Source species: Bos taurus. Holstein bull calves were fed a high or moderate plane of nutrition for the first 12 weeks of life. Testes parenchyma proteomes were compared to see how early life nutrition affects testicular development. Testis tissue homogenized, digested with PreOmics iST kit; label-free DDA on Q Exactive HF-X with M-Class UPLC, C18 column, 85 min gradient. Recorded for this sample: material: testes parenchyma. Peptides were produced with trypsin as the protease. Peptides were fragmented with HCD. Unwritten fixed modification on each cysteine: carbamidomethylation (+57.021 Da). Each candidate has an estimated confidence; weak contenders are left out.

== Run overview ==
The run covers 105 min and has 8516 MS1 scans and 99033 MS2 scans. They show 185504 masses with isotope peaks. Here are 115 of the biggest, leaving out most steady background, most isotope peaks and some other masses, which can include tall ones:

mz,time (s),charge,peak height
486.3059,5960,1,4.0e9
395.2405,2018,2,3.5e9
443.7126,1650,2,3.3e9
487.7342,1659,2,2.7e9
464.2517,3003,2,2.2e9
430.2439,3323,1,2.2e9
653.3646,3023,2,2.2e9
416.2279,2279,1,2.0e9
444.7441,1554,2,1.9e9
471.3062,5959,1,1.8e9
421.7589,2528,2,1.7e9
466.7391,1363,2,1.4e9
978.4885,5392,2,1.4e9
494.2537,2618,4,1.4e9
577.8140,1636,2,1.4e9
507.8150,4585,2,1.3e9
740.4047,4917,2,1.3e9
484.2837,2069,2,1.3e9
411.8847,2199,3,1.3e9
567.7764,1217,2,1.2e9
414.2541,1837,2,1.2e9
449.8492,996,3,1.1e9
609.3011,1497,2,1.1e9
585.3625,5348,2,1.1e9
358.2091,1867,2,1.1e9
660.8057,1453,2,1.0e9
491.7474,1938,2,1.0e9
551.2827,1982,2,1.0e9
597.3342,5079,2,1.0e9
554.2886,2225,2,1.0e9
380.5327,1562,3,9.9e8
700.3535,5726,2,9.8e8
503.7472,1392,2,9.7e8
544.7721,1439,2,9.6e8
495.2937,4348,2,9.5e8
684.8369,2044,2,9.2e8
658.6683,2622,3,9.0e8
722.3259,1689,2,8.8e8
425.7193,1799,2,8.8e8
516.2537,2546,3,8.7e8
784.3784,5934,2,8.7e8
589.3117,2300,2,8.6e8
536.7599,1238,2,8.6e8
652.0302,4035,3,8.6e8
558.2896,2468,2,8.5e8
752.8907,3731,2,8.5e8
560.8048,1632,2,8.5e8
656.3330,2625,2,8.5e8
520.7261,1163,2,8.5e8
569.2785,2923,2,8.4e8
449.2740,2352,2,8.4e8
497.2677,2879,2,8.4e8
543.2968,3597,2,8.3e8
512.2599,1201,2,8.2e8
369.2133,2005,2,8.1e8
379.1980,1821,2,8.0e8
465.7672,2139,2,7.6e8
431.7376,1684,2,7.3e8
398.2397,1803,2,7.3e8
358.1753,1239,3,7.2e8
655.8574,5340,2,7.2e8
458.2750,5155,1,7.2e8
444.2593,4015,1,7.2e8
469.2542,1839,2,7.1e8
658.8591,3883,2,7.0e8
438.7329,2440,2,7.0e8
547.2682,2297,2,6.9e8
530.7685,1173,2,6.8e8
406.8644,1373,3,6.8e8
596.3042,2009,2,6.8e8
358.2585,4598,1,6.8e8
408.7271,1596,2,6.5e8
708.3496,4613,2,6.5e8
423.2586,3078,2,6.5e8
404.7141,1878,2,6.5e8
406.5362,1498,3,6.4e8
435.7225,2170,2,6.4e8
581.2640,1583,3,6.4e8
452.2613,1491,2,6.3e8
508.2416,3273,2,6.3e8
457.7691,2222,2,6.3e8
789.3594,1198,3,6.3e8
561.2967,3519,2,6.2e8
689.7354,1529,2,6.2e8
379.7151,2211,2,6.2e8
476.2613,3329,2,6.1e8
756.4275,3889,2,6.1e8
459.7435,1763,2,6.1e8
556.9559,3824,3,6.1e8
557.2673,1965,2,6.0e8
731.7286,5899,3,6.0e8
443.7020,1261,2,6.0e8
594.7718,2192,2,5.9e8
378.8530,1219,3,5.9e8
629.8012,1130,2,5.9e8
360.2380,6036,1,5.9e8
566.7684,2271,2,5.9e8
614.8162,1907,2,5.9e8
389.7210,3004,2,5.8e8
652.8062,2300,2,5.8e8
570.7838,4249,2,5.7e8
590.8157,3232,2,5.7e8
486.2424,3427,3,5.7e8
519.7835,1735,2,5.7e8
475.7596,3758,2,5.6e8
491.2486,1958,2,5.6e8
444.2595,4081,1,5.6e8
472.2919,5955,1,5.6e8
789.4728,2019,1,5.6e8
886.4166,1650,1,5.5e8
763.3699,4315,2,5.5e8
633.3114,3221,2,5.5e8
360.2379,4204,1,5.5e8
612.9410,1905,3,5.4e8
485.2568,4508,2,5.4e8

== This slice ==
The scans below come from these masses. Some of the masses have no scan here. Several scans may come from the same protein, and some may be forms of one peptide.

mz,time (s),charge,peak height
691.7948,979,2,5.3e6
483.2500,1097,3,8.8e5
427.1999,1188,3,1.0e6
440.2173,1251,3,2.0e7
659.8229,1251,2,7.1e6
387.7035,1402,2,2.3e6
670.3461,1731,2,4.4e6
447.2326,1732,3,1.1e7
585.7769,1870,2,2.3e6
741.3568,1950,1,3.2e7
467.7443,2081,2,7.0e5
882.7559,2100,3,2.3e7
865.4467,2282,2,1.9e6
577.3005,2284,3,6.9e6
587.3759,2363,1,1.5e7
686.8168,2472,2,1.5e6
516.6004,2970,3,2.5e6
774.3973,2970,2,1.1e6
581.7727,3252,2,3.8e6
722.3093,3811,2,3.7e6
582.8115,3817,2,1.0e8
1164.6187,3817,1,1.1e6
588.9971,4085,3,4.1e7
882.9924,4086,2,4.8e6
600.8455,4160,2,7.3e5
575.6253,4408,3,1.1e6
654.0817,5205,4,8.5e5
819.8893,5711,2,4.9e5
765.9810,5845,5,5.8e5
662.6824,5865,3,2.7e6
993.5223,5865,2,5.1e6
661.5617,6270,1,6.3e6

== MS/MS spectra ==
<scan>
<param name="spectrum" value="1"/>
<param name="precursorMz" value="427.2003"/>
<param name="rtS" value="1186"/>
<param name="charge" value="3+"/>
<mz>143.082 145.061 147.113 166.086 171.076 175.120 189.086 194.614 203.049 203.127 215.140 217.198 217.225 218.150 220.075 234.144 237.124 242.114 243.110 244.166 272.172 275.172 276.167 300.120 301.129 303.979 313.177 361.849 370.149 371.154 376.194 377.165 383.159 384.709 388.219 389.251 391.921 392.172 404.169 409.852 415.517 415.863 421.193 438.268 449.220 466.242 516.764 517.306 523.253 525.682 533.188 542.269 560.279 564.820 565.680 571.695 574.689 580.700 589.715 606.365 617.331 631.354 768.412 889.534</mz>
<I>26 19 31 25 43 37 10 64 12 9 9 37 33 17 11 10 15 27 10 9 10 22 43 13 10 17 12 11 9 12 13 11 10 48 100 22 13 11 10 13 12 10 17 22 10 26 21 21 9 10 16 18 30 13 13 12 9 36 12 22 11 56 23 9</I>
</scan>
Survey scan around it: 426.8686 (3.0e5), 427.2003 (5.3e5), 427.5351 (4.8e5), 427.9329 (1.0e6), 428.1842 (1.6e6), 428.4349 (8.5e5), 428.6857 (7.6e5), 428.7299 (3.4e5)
Identified fragments: 175.120 [y1 +R], 276.167 [y2 +T], 389.251 [y3 +L], 517.306 [y4 +Q], 631.354 [y5 +N], 768.412 [y6 +H], 384.709 [y6++], 466.242 [y7++ +Y], 516.764 [y8++ +T], 560.279 [y9++ +S], 376.194 [y6-NH3++], 220.075 [a2], 421.193 [precursor-H2O+++]
Peptide: CSTYHNQLTR 99%
Protein: Carnitine O-palmitoyltransferase 2, mitochondrial (CPT2, Q2KJB7)

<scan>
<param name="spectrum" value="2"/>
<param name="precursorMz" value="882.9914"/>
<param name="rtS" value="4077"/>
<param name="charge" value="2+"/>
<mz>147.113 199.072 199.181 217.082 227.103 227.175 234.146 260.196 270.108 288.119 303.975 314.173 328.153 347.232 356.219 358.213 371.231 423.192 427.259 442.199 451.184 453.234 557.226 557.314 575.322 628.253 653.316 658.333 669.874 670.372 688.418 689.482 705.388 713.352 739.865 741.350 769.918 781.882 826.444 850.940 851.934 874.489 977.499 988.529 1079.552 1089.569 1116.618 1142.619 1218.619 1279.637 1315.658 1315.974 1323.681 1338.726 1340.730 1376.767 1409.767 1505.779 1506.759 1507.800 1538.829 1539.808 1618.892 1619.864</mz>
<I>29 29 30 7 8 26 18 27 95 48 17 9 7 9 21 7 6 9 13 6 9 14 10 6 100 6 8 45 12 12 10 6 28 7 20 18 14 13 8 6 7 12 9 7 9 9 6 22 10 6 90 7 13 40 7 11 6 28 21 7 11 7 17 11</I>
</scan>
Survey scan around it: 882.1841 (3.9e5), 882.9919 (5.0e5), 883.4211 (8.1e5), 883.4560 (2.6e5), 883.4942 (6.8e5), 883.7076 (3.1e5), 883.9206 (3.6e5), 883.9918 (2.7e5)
Identified fragments: 147.113 [y1 +K], 260.196 [y2 +I], 1142.619 [y9], 1338.726 [y11 +PV], 669.874 [y11++], 1409.767 [y12 +A], 705.388 [y12++], 1538.829 [y13 +E], 769.918 [y13++], 826.444 [y14++ +I], 227.175 [b2 +II], 356.219 [b3 +E], 427.259 [b4 +A], 1376.767 [b12], 1505.779 [b13 +E], 1618.892 [b14 +I], 371.231 [y3-H2O], 988.529 [b9-NH3], 1116.618 [b10-H2O], 199.181 [a2], 874.489 [precursor-NH3++], 314.173 [int IEA], 670.372 [y11++ M+1]
Peptide: IIEAPVPEREIEEIK 99%
Protein: High mobility group nucleosome binding domain 5 (HMGN5, A0A3Q1LWS9)
Probably co-isolated: DTAYPETNDAIPMISK, charge 2, m/z 883.42; its peaks: 217.082 [b2], 234.146 [y2], 288.119 [b3], 347.232 [y3], 451.184 [b4], 575.322 [y5], 1089.569 [y10], 1315.658 [y12]

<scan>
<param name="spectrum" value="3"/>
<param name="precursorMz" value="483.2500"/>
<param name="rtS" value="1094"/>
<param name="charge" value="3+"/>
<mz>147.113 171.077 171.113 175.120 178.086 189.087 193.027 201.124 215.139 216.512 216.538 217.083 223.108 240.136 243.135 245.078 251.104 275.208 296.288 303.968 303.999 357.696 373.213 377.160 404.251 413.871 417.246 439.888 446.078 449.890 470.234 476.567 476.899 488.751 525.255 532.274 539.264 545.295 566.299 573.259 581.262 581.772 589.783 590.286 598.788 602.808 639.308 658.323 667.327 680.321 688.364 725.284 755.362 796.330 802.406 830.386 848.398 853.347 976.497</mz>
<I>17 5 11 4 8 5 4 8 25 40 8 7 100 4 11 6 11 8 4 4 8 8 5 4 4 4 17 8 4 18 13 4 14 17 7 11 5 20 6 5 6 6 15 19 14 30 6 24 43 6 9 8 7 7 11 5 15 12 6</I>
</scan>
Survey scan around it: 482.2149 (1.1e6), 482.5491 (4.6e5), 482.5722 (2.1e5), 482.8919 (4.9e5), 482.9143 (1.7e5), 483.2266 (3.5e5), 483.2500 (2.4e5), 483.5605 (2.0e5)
Identified fragments: 147.113 [y1 +K], 275.208 [y2 +K], 404.251 [y3 +E], 848.398 [y7], 976.497 [y8 +K], 488.751 [y8++], 545.295 [y9++ +I], 602.808 [y10++ +D], 667.327 [y11++ +E], 243.135 [b2 +IE], 830.386 [y7-H2O], 658.323 [y11-H2O++], 215.139 [a2]
Peptide: IEDIKEEGEEKK isolated at M+1 99%
Protein: High mobility group nucleosome binding domain 5 (HMGN5, A0A3Q1LWS9)

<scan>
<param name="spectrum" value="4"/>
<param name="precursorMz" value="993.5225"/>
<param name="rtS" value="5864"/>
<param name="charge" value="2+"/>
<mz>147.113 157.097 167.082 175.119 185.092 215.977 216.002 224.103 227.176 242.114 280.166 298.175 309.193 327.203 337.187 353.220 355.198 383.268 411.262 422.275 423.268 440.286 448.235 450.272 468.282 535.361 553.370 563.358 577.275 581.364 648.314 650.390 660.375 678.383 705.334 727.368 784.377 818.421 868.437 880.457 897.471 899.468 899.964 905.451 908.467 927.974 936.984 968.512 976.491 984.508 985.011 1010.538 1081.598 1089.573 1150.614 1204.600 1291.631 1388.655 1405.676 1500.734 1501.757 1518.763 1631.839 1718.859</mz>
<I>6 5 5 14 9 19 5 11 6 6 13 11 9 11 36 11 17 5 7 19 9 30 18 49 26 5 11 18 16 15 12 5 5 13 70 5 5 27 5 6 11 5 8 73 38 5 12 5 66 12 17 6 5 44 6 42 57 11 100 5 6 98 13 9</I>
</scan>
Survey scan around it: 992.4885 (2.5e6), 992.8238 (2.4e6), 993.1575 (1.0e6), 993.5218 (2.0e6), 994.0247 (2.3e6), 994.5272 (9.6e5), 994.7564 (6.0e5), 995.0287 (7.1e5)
Identified fragments: 175.119 [y1 +R], 448.235 [y3 +CL], 577.275 [y4 +E], 648.314 [y5 +A], 705.334 [y6 +G], 818.421 [y7 +L], 905.451 [y8 +S], 976.491 [y9 +A], 1089.573 [y10 +L], 1204.600 [y11 +D], 1291.631 [y12 +S], 1405.676 [y13 +N], 1518.763 [y14 +L], 1631.839 [y15 +I], 1718.859 [y16 +S], 908.467 [y17++ +P], 936.984 [y18++ +G], 355.198 [b4], 468.282 [b5 +I], 581.364 [b6 +L], 897.471 [b9 +NSD], 1081.598 [b11 +LA], 1388.655 [y13-NH3], 1500.734 [y14-H2O], 899.468 [y17-H2O++], 899.964 [y17-NH3++], 927.974 [y18-H2O++], 337.187 [b4-H2O], 450.272 [b5-H2O], 563.358 [b6-H2O], 678.383 [b7-NH3], 1150.614 [b12-H2O], 327.203 [a4], 440.286 [a5], 553.370 [a6], 984.508 [precursor-H2O++], 985.011 [precursor-NH3++], 157.097 [int PS-CO], 167.082 [int PS-H2O], 185.092 [int PS], 224.103 [int GPS-H2O], 227.176 [int IL], 242.114 [int GPS], 280.166 [int PSI-H2O], 298.175 [int PSI], 411.262 [int PSIL]
Peptide: IGPSILNSDLASLGAECLR 99%
Protein: Ribulose-phosphate 3-epimerase (RPE, A5D7P1)

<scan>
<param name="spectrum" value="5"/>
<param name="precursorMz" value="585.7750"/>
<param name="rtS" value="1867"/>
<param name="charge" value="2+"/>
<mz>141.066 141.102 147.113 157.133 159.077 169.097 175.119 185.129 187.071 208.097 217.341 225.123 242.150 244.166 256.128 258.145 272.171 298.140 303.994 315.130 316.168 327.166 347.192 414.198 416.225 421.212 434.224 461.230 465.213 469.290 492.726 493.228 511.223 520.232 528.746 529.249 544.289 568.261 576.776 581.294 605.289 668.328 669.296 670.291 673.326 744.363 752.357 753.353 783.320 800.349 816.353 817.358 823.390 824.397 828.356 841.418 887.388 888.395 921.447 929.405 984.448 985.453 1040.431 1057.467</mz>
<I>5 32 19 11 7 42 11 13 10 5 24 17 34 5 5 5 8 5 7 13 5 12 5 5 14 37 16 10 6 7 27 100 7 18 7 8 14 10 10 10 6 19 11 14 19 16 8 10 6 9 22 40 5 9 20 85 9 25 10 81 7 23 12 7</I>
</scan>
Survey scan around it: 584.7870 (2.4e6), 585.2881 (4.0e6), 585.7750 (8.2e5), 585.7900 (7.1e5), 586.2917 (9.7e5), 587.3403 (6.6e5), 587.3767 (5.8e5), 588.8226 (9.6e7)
Identified fragments: 147.113 [y1 +K], 347.192 [y3 +AE], 434.224 [y4 +S], 581.294 [y5 +F], 668.328 [y6 +S], 828.356 [y7 +C], 929.405 [y8 +T], 1057.467 [y9 +Q], 242.150 [b2 +LQ], 258.145 [y2-H2O], 1040.431 [y9-NH3], 520.232 [y9-H2O++], 225.123 [b2-NH3], 576.776 [precursor-H2O++]
Peptide: LQTCSFSAEK 99%
Protein: Cathepsin F (CTSF, Q0VCU3)

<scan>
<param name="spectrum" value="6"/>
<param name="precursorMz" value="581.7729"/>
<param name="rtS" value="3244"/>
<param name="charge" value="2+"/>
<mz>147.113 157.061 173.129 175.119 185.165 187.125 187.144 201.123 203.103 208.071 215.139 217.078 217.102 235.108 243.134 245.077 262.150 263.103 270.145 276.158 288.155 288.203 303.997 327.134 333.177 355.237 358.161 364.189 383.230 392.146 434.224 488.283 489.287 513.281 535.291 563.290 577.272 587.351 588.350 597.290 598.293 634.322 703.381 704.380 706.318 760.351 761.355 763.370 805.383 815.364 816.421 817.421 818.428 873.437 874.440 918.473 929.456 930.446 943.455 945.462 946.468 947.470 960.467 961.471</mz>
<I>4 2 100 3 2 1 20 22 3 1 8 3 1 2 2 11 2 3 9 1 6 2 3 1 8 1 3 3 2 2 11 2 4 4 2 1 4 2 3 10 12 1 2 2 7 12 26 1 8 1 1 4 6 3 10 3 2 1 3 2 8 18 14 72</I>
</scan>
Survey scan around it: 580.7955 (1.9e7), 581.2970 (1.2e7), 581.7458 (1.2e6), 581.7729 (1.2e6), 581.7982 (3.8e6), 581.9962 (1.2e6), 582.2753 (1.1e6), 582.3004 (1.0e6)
Identified fragments: 175.119 [y1 +R], 262.150 [y2 +S], 577.272 [y4 +WE], 706.318 [y5 +E], 805.383 [y6 +V], 918.473 [y7 +I], 245.077 [b2 +DE], 358.161 [b3 +I], 217.078 [a2]
Peptide: DEIVEWESR 90%
Protein: Sorting nexin-1 (SNX1, Q05B62)
Probably co-isolated: SISLYYTGEK, charge 2, m/z 580.80; its peaks: 147.113 [y1], 201.123 [b2], 288.155 [b3], 333.177 [y3], 434.224 [y4], 597.290 [y5], 760.351 [y6], 873.437 [y7], 960.467 [y8]

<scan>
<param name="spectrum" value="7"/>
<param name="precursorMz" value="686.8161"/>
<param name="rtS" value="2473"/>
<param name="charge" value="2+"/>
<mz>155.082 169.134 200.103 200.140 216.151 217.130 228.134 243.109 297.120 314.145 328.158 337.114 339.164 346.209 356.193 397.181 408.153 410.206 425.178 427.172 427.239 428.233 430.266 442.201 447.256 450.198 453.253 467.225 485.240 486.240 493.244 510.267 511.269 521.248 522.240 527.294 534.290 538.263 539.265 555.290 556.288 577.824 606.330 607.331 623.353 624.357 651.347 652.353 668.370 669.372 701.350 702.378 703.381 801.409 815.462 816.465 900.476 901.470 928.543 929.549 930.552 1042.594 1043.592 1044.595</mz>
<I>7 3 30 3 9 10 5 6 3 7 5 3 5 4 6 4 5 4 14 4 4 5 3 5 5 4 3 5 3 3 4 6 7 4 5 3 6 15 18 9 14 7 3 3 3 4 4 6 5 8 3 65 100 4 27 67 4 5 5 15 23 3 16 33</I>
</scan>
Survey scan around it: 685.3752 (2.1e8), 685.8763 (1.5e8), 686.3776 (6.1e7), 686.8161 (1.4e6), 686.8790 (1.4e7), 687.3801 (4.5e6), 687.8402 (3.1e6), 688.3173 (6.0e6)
Identified fragments: 200.140 [y2-H2O]
Peptide: YSAGELQQMM[Oxidation]AK 30% or YSAGELQQM[Oxidation]MAK 30%
Protein: Carnitine O-palmitoyltransferase 2, mitochondrial (CPT2, Q2KJB7), if the peptide is right
Probably co-isolated: GAAQNIIPASTGAAK, charge 2, m/z 685.37; its peaks: 200.103 [b3], 346.209 [y4], 442.201 [b5], 447.256 [y5], 534.290 [y6], 555.290 [b6], 668.370 [b7], 702.378 [y8], 815.462 [y9], 928.543 [y10], 1042.594 [y11]

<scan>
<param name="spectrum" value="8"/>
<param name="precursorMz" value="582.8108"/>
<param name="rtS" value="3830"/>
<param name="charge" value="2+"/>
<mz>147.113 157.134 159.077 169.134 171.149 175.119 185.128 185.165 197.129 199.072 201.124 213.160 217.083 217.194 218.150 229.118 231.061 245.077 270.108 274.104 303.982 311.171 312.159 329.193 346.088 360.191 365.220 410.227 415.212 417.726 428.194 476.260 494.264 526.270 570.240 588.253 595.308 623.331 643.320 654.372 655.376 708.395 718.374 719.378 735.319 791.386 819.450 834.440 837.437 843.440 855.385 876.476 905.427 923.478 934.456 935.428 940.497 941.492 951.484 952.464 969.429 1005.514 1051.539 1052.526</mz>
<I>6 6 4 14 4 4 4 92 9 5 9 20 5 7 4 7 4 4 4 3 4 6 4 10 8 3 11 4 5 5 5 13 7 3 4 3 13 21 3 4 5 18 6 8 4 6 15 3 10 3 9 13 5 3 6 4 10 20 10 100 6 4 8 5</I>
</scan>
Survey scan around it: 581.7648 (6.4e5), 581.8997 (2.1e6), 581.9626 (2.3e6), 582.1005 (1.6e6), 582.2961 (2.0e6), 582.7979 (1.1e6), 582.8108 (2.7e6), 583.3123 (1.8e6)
Identified fragments: 175.119 [y1 +R], 952.464 [y6], 1051.539 [y7 +V], 526.270 [y7++], 213.160 [b2 +IV], 360.191 [b3 +M[Oxidation]], 935.428 [y6-NH3], 185.165 [a2]
Peptide: IVM[Oxidation]KWRCR 90%
Protein: Activator of HSP90 ATPase homolog 2 (AHSA2, A0AAF6ZJL6)

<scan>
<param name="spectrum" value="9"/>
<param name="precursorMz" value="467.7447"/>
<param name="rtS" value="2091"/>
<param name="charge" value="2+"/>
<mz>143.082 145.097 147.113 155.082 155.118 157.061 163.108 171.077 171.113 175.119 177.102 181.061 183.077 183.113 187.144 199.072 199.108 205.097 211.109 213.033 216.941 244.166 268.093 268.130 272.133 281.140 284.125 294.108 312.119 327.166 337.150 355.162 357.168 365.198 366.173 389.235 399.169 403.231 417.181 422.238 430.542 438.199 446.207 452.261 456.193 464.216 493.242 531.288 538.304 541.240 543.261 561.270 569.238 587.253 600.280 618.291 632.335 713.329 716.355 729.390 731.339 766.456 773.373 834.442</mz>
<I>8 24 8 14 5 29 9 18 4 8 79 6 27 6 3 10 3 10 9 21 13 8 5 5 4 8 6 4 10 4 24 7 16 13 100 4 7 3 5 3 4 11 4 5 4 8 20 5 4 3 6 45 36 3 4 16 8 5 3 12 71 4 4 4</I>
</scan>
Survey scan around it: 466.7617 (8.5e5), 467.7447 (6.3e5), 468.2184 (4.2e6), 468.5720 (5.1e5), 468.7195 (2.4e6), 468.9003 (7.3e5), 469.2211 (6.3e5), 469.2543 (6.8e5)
Identified fragments: 175.119 [y1 +R], 403.231 [y3 +VE], 531.288 [y4 +Q], 632.335 [y5 +T], 729.390 [y6 +P], 365.198 [y6++], 205.097 [b2 +GF], 177.102 [a2]
Peptide: GFPTQVER isolated at M+1 75%
Protein: TIR domain-containing adapter molecule 2 (TICAM2, Q2LGB7), if the peptide is right

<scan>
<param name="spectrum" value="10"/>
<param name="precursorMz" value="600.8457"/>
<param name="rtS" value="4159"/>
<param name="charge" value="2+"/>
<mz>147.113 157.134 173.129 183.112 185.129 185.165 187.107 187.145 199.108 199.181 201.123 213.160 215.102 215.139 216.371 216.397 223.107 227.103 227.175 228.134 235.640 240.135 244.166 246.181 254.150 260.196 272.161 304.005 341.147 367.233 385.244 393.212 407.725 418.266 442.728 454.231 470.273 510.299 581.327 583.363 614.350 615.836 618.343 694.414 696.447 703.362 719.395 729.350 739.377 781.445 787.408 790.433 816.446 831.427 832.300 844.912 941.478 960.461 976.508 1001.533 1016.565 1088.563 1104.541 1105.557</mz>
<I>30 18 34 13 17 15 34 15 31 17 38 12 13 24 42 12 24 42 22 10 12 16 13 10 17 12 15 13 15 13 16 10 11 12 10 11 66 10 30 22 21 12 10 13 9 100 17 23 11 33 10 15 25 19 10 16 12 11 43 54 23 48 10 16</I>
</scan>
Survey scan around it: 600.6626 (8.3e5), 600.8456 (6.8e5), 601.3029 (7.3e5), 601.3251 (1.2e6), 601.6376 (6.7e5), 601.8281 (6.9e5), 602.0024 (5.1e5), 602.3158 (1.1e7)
Identified fragments: 147.113 [y1 +K], 703.362 [y7], 816.446 [y8 +L], 1016.565 [y10 +SL], 185.129 [b2 +IA], 272.161 [b3 +S], 385.244 [b4 +L], 254.150 [b3-H2O], 367.233 [b4-H2O], 157.134 [a2], 244.166 [a3]
Peptide: IASLLPIN[Deamidated]SGSK 65%
Protein: Sorting nexin-1 (SNX1, Q05B62), if the peptide is right

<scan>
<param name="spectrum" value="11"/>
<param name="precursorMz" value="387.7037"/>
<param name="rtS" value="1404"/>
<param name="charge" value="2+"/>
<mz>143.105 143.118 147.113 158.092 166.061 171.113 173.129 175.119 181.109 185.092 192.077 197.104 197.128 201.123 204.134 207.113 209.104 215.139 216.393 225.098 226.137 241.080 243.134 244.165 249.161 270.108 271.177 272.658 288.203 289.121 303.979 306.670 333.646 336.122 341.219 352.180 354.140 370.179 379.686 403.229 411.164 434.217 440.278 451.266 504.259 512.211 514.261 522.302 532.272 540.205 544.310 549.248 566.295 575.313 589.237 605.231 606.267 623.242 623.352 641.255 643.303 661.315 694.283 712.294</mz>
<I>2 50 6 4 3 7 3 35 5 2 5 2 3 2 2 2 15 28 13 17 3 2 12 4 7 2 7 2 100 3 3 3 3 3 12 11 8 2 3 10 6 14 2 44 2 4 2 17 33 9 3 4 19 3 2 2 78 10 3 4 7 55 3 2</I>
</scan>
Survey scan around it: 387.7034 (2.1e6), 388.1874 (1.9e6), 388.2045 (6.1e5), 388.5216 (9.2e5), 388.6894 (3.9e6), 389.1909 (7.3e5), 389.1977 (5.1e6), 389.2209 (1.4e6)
Identified fragments: 147.113 [y1 +K], 204.134 [y2 +G], 403.229 [y4 +AQ], 532.272 [y5 +E], 661.315 [y6 +E], 243.134 [b2 +LE], 514.261 [y5-H2O], 643.303 [y6-H2O], 215.139 [a2]
Peptide: LEEAQGK 99%
Protein: Coiled-coil domain containing 57 (CCDC57, A0AAA9RUR1)

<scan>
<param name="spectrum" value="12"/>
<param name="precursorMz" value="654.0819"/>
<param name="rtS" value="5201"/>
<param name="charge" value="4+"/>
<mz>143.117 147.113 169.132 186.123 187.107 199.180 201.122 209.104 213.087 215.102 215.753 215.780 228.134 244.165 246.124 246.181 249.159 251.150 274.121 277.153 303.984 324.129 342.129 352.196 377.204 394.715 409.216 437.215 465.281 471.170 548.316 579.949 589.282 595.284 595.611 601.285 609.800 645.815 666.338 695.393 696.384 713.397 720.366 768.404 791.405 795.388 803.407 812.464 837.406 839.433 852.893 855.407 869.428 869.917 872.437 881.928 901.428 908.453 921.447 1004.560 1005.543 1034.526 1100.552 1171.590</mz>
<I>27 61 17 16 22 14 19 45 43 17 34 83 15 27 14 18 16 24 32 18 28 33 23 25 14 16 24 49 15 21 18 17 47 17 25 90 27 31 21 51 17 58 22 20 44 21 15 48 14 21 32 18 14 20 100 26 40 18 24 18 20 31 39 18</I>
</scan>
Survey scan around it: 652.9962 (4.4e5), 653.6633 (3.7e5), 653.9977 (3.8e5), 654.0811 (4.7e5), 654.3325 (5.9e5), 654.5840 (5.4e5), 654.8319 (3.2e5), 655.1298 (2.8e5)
Identified fragments: 147.113 [y1 +K], 246.181 [y2 +V], 839.433 [y7], 609.800 [y11++], 666.338 [y12++ +I], 795.388 [y14++ +EE], 852.893 [y15++ +D], 901.428 [y16++ +P], 601.285 [y16+++], 352.196 [b3 +TIH], 465.281 [b4 +L], 713.397 [b6 +TF], 812.464 [b7 +V], 869.428 [y16-CH4SO++], 548.316 [b5-H2O], 695.393 [b6-H2O], 228.134 [int IGG], 342.129 [int PDE], 471.170 [int PDEE]
Peptide: TIHLTFVPDEEIGGHQGM[Oxidation]ELFVK 99%
Protein: N-acyl-aliphatic-L-amino acid amidohydrolase (ACY1, F6REA4)

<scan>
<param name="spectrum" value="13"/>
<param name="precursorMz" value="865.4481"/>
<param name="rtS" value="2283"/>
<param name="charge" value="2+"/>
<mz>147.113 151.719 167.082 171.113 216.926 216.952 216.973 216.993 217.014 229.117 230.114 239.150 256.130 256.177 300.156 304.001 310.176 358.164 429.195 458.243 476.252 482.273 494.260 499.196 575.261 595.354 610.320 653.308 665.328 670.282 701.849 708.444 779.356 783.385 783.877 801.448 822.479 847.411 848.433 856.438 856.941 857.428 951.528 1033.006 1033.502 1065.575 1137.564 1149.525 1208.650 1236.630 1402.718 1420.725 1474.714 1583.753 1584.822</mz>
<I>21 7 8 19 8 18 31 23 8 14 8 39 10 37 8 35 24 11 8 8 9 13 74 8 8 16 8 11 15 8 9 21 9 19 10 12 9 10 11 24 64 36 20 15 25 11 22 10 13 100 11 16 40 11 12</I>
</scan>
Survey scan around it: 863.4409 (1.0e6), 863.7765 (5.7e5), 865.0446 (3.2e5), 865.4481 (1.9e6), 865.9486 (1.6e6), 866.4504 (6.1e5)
Identified fragments: 147.113 [y1 +K], 310.176 [y2 +Y], 494.260 [y4 +PS], 665.328 [y6 +GN], 779.356 [y7 +N], 1474.714 [y13], 256.177 [b2 +VR], 482.273 [b4 +PE], 595.354 [b5 +I], 708.444 [b6 +I], 822.479 [b7 +N], 951.528 [b8 +E], 1065.575 [b9 +N], 1236.630 [b11 +GN], 1420.725 [b13 +PS], 1583.753 [b14 +Y], 476.252 [y4-H2O], 239.150 [b2-NH3], 1402.718 [b13-H2O], 701.849 [b13-H2O++], 783.385 [b14-H2O++], 783.877 [b14-NH3++], 856.438 [precursor-H2O++], 856.941 [precursor-NH3++]
Peptide: VRPEIINENGNPSYK 99%
Protein: Thioredoxin domain-containing protein 12 (TXNDC12, Q5E936)

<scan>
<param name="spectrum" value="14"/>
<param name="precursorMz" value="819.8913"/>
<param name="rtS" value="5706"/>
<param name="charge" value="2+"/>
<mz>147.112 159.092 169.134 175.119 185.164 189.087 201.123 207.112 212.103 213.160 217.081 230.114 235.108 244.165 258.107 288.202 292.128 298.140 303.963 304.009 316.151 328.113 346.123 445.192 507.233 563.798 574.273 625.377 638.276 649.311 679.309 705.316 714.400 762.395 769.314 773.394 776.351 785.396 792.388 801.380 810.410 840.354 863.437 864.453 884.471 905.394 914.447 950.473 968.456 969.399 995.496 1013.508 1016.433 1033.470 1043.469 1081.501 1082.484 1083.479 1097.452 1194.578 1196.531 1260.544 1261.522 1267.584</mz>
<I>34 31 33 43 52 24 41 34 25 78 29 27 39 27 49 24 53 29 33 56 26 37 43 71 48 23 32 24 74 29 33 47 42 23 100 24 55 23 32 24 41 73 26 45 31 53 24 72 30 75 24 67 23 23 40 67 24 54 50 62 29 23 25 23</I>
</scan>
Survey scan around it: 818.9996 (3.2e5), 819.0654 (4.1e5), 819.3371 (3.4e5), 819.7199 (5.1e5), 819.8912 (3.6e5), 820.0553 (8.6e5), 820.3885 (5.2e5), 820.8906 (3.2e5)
Identified fragments: 147.112 [y1 +K], 679.309 [y6], 792.388 [y7 +L], 863.437 [y8 +A], 950.473 [y9 +S], 1081.501 [y10 +M], 1194.578 [y11 +L], 217.081 [b2 +DT], 346.123 [b3 +E], 445.192 [b4 +V], 776.351 [b7 +LMS], 574.273 [y5-H2O], 328.113 [b3-H2O], 189.087 [a2]
Peptide: DTEVLMSALSAMQDK 99%
Protein: Macoilin (MACO1, Q2TLZ3)
Probably co-isolated: LVVTQEDVELAYQEAMMNM[Oxidation]AR, charge 3, m/z 819.72; its peaks: 175.119 [y1], 213.160 [b2], 507.233 [y4], 638.276 [y5], 769.314 [y6], 840.354 [y7], 884.471 [b8], 969.399 [y8], 1013.508 [b9], 1097.452 [y9]

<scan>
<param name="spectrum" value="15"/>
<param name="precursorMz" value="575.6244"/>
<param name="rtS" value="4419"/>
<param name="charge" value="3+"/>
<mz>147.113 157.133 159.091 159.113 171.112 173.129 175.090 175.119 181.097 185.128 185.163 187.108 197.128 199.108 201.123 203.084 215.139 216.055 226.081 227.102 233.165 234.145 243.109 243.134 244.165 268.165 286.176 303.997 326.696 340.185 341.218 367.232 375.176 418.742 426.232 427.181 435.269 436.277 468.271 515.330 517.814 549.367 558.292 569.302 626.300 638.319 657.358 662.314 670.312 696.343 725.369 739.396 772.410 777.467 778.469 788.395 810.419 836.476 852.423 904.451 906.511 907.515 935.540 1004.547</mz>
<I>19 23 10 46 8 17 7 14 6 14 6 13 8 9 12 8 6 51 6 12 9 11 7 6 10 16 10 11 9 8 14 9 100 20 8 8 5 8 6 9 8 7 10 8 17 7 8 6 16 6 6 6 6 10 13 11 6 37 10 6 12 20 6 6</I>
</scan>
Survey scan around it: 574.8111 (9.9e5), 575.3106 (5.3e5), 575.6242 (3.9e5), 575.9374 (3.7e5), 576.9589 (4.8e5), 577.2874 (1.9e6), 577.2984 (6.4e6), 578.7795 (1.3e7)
Identified fragments: 147.113 [y1 +K], 244.165 [y2 +P], 341.218 [y3 +P], 171.112 [y3++], 788.395 [y7], 426.232 [b5]
Peptide: GPTGIPGDIESCLSPPK 70% or ALTVPELTQQM[Oxidation]FDSK isolated at M+1 10%
Protein: Protein HP-25 homolog 2 (Q2KIU3), if the peptide is right

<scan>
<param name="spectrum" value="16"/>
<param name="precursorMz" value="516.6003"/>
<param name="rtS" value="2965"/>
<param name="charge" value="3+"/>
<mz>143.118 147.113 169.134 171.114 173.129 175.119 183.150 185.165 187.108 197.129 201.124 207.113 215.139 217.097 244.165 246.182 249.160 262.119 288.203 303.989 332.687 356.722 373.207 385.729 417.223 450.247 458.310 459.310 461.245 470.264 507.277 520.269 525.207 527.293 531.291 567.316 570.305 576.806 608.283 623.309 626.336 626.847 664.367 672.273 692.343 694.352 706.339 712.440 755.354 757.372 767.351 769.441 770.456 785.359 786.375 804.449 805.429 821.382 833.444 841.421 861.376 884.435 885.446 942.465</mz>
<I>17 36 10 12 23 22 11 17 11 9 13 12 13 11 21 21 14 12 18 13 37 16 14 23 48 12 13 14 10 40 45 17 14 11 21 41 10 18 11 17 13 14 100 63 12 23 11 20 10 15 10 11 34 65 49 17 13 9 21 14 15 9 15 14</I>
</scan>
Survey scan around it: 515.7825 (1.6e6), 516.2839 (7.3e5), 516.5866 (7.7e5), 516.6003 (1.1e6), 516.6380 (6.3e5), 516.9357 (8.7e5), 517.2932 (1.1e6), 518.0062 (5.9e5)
Identified fragments: 147.113 [y1 +K], 373.207 [y3 +PE], 187.108 [y3++], 470.264 [y4 +P], 567.316 [y5 +P], 664.367 [y6 +P], 332.687 [y6++], 525.207 [b5], 672.273 [b6 +F], 785.359 [b7 +I], 884.435 [b8 +V], 767.351 [b7-H2O], 692.343 [b13-H2O++]
Peptide: HSQN[Deamidated]GFIVPPPPEK 90% or HSQ[Deamidated]NGFIVPPPPEK 5%
Protein: Sorting nexin-1 (SNX1, Q05B62)

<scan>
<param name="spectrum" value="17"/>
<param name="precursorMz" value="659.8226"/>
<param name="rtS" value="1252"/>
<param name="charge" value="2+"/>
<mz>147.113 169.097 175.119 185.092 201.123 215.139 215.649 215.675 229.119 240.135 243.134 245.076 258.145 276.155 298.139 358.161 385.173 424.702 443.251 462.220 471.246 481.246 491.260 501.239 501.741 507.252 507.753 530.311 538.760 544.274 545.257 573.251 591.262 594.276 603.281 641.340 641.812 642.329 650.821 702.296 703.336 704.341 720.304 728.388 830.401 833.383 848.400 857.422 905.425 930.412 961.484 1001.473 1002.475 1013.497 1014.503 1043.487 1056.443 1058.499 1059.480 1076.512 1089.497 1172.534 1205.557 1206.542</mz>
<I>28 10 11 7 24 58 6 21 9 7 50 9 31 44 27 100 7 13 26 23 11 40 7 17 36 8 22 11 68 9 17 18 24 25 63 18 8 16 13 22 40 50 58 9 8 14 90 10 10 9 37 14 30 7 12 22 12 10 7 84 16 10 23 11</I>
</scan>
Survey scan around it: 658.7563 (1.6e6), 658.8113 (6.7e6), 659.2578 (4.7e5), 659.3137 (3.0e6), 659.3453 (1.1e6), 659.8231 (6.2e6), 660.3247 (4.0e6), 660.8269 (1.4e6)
Identified fragments: 147.113 [y1 +K], 276.155 [y2 +E], 462.220 [y4 +GE], 591.262 [y5 +E], 720.304 [y6 +E], 848.400 [y7 +K], 424.702 [y7++], 961.484 [y8 +I], 481.246 [y8++], 1076.512 [y9 +D], 538.760 [y9++], 1205.557 [y10 +E], 603.281 [y10++], 243.134 [b2 +IE], 358.161 [b3 +D], 471.246 [b4 +I], 728.388 [b6 +KE], 857.422 [b7 +E], 1043.487 [b9 +GE], 1172.534 [b10 +E], 258.145 [y2-H2O], 573.251 [y5-H2O], 702.296 [y6-H2O], 1058.499 [y9-H2O], 1059.480 [y9-NH3], 594.276 [y10-H2O++], 215.139 [a2], 443.251 [a4], 650.821 [precursor-H2O++], 201.123 [int DI-CO], 229.119 [int DI], 245.076 [int ED]
Peptide: IEDIKEEGEEK 99%
Protein: High mobility group nucleosome binding domain 5 (HMGN5, A0A3Q1LWS9)

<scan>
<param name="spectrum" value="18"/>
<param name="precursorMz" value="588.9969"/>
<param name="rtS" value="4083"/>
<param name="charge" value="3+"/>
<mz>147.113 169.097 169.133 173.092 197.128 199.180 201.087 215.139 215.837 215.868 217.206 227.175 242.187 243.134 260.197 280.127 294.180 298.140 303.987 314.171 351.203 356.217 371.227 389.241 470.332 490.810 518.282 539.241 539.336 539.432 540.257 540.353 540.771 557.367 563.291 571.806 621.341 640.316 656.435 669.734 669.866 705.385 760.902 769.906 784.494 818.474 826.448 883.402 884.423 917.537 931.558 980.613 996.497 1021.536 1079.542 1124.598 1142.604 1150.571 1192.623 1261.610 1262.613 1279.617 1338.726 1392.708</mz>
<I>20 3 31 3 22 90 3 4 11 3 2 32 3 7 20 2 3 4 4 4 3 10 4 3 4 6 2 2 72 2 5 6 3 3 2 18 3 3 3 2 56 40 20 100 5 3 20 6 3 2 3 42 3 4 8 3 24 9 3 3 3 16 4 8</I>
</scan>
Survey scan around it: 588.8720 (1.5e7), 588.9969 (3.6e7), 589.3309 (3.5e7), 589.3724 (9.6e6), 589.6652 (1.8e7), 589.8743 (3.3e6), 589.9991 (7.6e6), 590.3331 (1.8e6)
The same neutral mass as scan 2, in a different charge state and at about the same time. Recurring here: scan 2's y1, y2, y9, y11, y11++, y12++, y13++ and y14++.
Identified fragments: 147.113 [y1 +K], 260.197 [y2 +I], 389.241 [y3 +E], 518.282 [y4 +E], 1142.604 [y9], 571.806 [y9++], 621.341 [y10++ +V], 1338.726 [y11 +P], 669.866 [y11++], 705.385 [y12++ +A], 769.906 [y13++ +E], 826.448 [y14++ +I], 227.175 [b2 +II], 356.217 [b3 +E], 242.187 [y2-H2O], 371.227 [y3-H2O], 1124.598 [y9-H2O], 563.291 [y9-NH3++], 760.902 [y13-H2O++], 199.180 [a2], 169.097 [int AP], 173.092 [int EA-CO], 201.087 [int EA], 215.139 [int IE-CO], 243.134 [int IE], 280.127 [int EAP-H2O], 298.140 [int EAP], 314.171 [int IEA]
Peptide: IIEAPVPEREIEEIK 99%
Protein: High mobility group nucleosome binding domain 5 (HMGN5, A0A3Q1LWS9)
Probably co-isolated: VPPVQVSPLIK, charge 2, m/z 588.87; its peaks: 197.128 [b2], 294.180 [b3], 470.332 [y4], 557.367 [y5], 656.435 [y6], 784.494 [y7], 980.613 [y9]

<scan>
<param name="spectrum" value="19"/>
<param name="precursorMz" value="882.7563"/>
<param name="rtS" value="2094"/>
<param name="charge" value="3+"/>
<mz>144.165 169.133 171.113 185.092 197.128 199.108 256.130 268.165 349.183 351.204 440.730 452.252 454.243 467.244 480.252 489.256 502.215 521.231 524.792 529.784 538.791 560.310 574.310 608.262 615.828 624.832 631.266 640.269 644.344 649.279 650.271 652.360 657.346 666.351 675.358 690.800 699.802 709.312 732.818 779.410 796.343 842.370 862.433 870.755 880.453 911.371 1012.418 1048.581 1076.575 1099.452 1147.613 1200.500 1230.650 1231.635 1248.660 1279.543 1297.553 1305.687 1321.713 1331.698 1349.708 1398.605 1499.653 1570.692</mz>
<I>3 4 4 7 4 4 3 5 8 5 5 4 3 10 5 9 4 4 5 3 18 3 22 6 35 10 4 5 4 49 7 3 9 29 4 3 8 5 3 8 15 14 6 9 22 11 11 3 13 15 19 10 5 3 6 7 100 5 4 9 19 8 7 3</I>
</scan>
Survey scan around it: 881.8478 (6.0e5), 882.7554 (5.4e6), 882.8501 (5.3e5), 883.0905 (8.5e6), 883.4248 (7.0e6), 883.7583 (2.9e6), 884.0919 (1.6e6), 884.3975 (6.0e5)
Identified fragments: 349.183 [y3 +SSR], 521.231 [y5 +GD], 608.262 [y6 +S], 709.312 [y7 +T], 796.343 [y8 +S], 911.371 [y9 +D], 1012.418 [y10 +T], 1099.452 [y11 +S], 1200.500 [y12 +T], 1297.553 [y13 +P], 649.279 [y13++], 1398.605 [y14 +T], 699.802 [y14++], 1499.653 [y15 +T], 1570.692 [y16 +A], 454.243 [b4], 779.410 [b7 +PVE], 880.453 [b8 +T], 440.730 [b8++], 489.256 [b9++ +P], 1076.575 [b10 +V], 538.791 [b10++], 1147.613 [b11 +A], 574.310 [b11++], 1248.660 [b12 +T], 624.832 [b12++], 1349.708 [b13 +T], 675.358 [b13++], 1279.543 [y13-H2O], 640.269 [y13-H2O++], 690.800 [y14-H2O++], 480.252 [b9-H2O++], 529.784 [b10-H2O++], 1230.650 [b12-H2O], 1231.635 [b12-NH3], 615.828 [b12-H2O++], 1331.698 [b13-H2O], 666.351 [b13-H2O++], 1048.581 [a10], 1321.713 [a13], 169.133 [int PV-CO], 171.113 [int VA], 197.128 [int PV], 199.108 [int TP], 268.165 [int PVA], 502.215 [int PTSTD]
Peptide: PAERPVETPVATTPTSTDSTSGDSSR 99%
Protein: UV excision repair protein RAD23 homolog B (RAD23B, Q29RK4)

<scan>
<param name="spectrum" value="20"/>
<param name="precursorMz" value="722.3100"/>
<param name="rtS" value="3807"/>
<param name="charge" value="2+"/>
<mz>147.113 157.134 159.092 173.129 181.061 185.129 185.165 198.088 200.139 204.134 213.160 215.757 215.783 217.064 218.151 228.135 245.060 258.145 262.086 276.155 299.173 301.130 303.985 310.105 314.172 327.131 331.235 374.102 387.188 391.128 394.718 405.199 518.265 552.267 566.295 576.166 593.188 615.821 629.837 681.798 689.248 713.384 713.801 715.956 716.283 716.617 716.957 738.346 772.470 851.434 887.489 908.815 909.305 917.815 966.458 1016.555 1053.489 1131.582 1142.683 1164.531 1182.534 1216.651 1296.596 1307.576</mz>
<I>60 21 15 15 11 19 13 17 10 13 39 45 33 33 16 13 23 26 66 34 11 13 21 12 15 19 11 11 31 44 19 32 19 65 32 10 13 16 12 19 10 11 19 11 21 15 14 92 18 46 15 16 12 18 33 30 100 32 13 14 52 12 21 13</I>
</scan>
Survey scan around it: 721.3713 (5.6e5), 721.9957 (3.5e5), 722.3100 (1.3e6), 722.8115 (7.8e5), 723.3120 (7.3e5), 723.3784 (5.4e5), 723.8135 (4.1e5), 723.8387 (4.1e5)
Identified fragments: 147.113 [y1 +K], 276.155 [y2 +E], 405.199 [y3 +E], 552.267 [y4 +F], 738.346 [y5 +W], 851.434 [y6 +I], 966.458 [y7 +D], 1053.489 [y8 +S], 1182.534 [y9 +E], 262.086 [b2 +M[Oxidation]N], 391.128 [b3 +E], 593.188 [b5 +SD], 258.145 [y2-H2O], 387.188 [y3-H2O], 1164.531 [y9-H2O], 198.088 [b2-CH4SO], 245.060 [b2-NH3], 327.131 [b3-CH4SO], 374.102 [b3-NH3], 576.166 [b5-NH3], 689.248 [b6-NH3], 713.801 [precursor-NH3++], 159.092 [immonium W]
Peptide: M[Oxidation]NESDIWFEEK 99%
Protein: Sorting nexin-1 (SNX1, Q05B62)

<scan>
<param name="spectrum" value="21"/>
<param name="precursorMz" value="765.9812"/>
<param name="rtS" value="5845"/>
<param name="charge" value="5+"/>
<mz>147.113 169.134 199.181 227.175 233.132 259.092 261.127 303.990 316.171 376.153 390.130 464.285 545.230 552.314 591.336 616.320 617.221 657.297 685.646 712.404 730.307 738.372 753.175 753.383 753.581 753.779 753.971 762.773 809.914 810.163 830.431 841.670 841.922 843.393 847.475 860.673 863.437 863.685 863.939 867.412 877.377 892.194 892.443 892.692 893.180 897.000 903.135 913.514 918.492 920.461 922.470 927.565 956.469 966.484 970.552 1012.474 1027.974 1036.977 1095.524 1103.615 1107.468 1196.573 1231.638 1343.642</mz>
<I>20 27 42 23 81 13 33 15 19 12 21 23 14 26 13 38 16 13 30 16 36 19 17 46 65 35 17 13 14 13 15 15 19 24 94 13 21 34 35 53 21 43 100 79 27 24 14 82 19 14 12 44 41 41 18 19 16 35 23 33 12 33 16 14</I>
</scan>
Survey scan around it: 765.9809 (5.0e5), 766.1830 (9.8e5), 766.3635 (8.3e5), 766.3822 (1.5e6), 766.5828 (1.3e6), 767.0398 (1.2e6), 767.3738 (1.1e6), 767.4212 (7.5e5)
Identified fragments: 147.113 [y1 +K], 927.565 [y8], 464.285 [y8++], 847.475 [y15++], 897.000 [y16++ +V], 970.552 [y17++ +F], 903.135 [y24+++], 261.127 [b2 +M[Oxidation]L], 376.153 [b3 +D], 552.314 [y10-H2O++], 1231.638 [y22-NH3++], 233.132 [a2]
Peptide: M[Oxidation]LDSGADYLHLDVMDGHFVPNITFGHPVVESLRK 60%
Protein: Ribulose-phosphate 3-epimerase (RPE, A5D7P1), if the peptide is right

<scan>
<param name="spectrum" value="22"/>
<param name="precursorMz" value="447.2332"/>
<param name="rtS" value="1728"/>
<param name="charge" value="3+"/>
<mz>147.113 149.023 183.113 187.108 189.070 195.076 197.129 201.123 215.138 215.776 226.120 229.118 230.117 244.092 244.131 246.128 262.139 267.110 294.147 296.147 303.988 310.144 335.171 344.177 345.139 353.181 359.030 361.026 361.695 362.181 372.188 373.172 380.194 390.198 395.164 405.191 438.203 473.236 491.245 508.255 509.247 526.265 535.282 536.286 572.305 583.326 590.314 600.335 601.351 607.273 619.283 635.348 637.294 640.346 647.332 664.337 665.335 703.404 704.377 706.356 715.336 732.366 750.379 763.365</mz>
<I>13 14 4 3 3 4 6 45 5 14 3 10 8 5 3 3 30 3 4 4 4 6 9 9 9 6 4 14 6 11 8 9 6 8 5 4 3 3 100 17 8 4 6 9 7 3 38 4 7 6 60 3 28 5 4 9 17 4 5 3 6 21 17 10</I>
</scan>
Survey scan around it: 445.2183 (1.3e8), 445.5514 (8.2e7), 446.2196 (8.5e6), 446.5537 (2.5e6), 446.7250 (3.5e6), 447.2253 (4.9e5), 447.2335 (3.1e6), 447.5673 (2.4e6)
Identified fragments: 147.113 [y1 +K], 262.139 [y2 +D], 390.198 [y3 +Q], 491.245 [y4 +T], 246.128 [y4++], 590.314 [y5 +V], 703.404 [y6 +L], 380.194 [b3 +ELH], 637.294 [b5 +EQ], 750.379 [b6 +L], 244.131 [y2-H2O], 372.188 [y3-H2O], 373.172 [y3-NH3], 473.236 [y4-H2O], 572.305 [y5-H2O], 362.181 [b3-H2O], 619.283 [b5-H2O], 310.144 [b5-H2O++], 732.366 [b6-H2O], 215.138 [a2], 183.113 [int VT-H2O], 201.123 [int VT], 244.092 [int QD], 267.110 [int HE], 345.139 [int TQD], 395.164 [int HEQ], 508.255 [int LHEQ]
Peptide: ELHEQLVTQDK 99%
Protein: Carnitine O-palmitoyltransferase 2, mitochondrial (CPT2, Q2KJB7)

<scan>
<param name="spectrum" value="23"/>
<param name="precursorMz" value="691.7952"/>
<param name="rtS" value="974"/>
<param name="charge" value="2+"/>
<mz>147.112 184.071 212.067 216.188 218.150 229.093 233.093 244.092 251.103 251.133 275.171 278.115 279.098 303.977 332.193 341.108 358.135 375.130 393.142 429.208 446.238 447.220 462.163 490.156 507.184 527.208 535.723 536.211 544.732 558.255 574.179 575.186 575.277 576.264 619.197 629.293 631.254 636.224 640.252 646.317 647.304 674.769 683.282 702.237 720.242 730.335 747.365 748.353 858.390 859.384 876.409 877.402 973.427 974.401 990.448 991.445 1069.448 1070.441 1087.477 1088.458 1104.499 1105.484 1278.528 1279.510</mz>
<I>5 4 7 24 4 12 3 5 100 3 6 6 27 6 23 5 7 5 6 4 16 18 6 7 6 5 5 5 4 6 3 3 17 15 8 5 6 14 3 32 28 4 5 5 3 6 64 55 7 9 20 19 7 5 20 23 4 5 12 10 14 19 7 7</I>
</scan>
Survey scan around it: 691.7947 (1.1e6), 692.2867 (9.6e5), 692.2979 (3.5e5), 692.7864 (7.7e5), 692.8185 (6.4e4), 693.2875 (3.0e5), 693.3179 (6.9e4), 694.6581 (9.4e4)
Identified fragments: 147.112 [y1 +K], 218.150 [y2 +A], 275.171 [y3 +G], 332.193 [y4 +G], 446.238 [y5 +N], 575.277 [y6 +E], 646.317 [y7 +A], 747.365 [y8 +T], 876.409 [y9 +E], 990.448 [y10 +N], 1104.499 [y11 +N], 279.098 [b2 +DY], 393.142 [b3 +N], 507.184 [b4 +N], 636.224 [b5 +E], 429.208 [y5-NH3], 558.255 [y6-NH3], 629.293 [y7-NH3], 730.335 [y8-NH3], 858.390 [y9-H2O], 859.384 [y9-NH3], 973.427 [y10-NH3], 1087.477 [y11-NH3], 375.130 [b3-H2O], 490.156 [b4-NH3], 619.197 [b5-NH3], 720.242 [b6-NH3], 251.103 [a2], 683.282 [precursor-NH3++], 229.093 [int NN], 244.092 [int NE], 278.115 [int YN], 358.135 [int NNE], 991.445 [y10 M+1]
Peptide: DYNNETAENGGAK 99%
Protein: High mobility group nucleosome binding domain 5 (HMGN5, A0A3Q1LWS9)

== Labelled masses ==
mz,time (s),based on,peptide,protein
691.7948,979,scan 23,DYNNETAENGGAK,HMGN5
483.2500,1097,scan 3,IEDIKEEGEEKK isolated at M+1,HMGN5
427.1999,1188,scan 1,CSTYHNQLTR,CPT2
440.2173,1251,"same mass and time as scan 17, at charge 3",IEDIKEEGEEK,HMGN5
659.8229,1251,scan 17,IEDIKEEGEEK,HMGN5
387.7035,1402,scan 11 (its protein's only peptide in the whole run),LEEAQGK,CCDC57 (rests on one peptide)
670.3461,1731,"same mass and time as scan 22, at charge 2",ELHEQLVTQDK,CPT2
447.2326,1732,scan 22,ELHEQLVTQDK,CPT2
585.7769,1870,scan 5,LQTCSFSAEK,CTSF
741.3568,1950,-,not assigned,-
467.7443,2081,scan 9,GFPTQVER isolated at M+1 (uncertain),"TICAM2, if the peptide is right"
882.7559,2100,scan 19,PAERPVETPVATTPTSTDSTSGDSSR,RAD23B
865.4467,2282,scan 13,VRPEIINENGNPSYK,TXNDC12
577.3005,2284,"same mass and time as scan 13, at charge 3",VRPEIINENGNPSYK,TXNDC12
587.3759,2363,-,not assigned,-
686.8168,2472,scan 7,YSAGELQQMM[Oxidation]AK (only a guess),"CPT2, if the peptide is right"
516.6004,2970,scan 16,HSQN[Deamidated]GFIVPPPPEK (site uncertain),SNX1
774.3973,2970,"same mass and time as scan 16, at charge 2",HSQN[Deamidated]GFIVPPPPEK (site uncertain),SNX1
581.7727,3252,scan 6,DEIVEWESR,SNX1
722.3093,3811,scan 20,M[Oxidation]NESDIWFEEK,SNX1
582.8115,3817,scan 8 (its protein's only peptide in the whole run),IVM[Oxidation]KWRCR,AHSA2 (rests on one peptide)
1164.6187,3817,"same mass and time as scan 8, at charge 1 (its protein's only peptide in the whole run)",IVM[Oxidation]KWRCR,AHSA2 (rests on one peptide)
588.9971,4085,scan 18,IIEAPVPEREIEEIK,HMGN5
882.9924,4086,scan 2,IIEAPVPEREIEEIK,HMGN5
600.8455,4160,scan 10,IASLLPIN[Deamidated]SGSK (uncertain),"SNX1, if the peptide is right"
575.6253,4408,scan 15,GPTGIPGDIESCLSPPK (uncertain),"Protein HP-25 homolog 2 (Q2KIU3), if the peptide is right"
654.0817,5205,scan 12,TIHLTFVPDEEIGGHQGM[Oxidation]ELFVK,ACY1
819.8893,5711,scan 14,DTEVLMSALSAMQDK,MACO1
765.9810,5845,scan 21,M[Oxidation]LDSGADYLHLDVMDGHFVPNITFGHPVVESLRK (uncertain),"RPE, if the peptide is right"
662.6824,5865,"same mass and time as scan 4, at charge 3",IGPSILNSDLASLGAECLR,RPE
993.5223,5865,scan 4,IGPSILNSDLASLGAECLR,RPE
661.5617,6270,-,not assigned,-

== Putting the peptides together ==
- Scans 1 and 22: 2 peptides of Carnitine O-palmitoyltransferase 2, mitochondrial (CPT2, Q2KJB7). These scans cover residues 94-104 and 535-544 of its 658 residues. Scan 7 may belong here too.
- Scans 2, 3, 17, 18 and 23: 4 peptides of High mobility group nucleosome binding domain 5 (HMGN5, A0A3Q1LWS9). These scans cover residues 73-100 and 104-115 of its 299 residues.
- Scans 6, 16 and 20: 3 peptides of Sorting nexin-1 (SNX1, Q05B62). These scans cover residues 201-214, 302-312 and 451-459 of its 522 residues. Scan 10 may belong here too.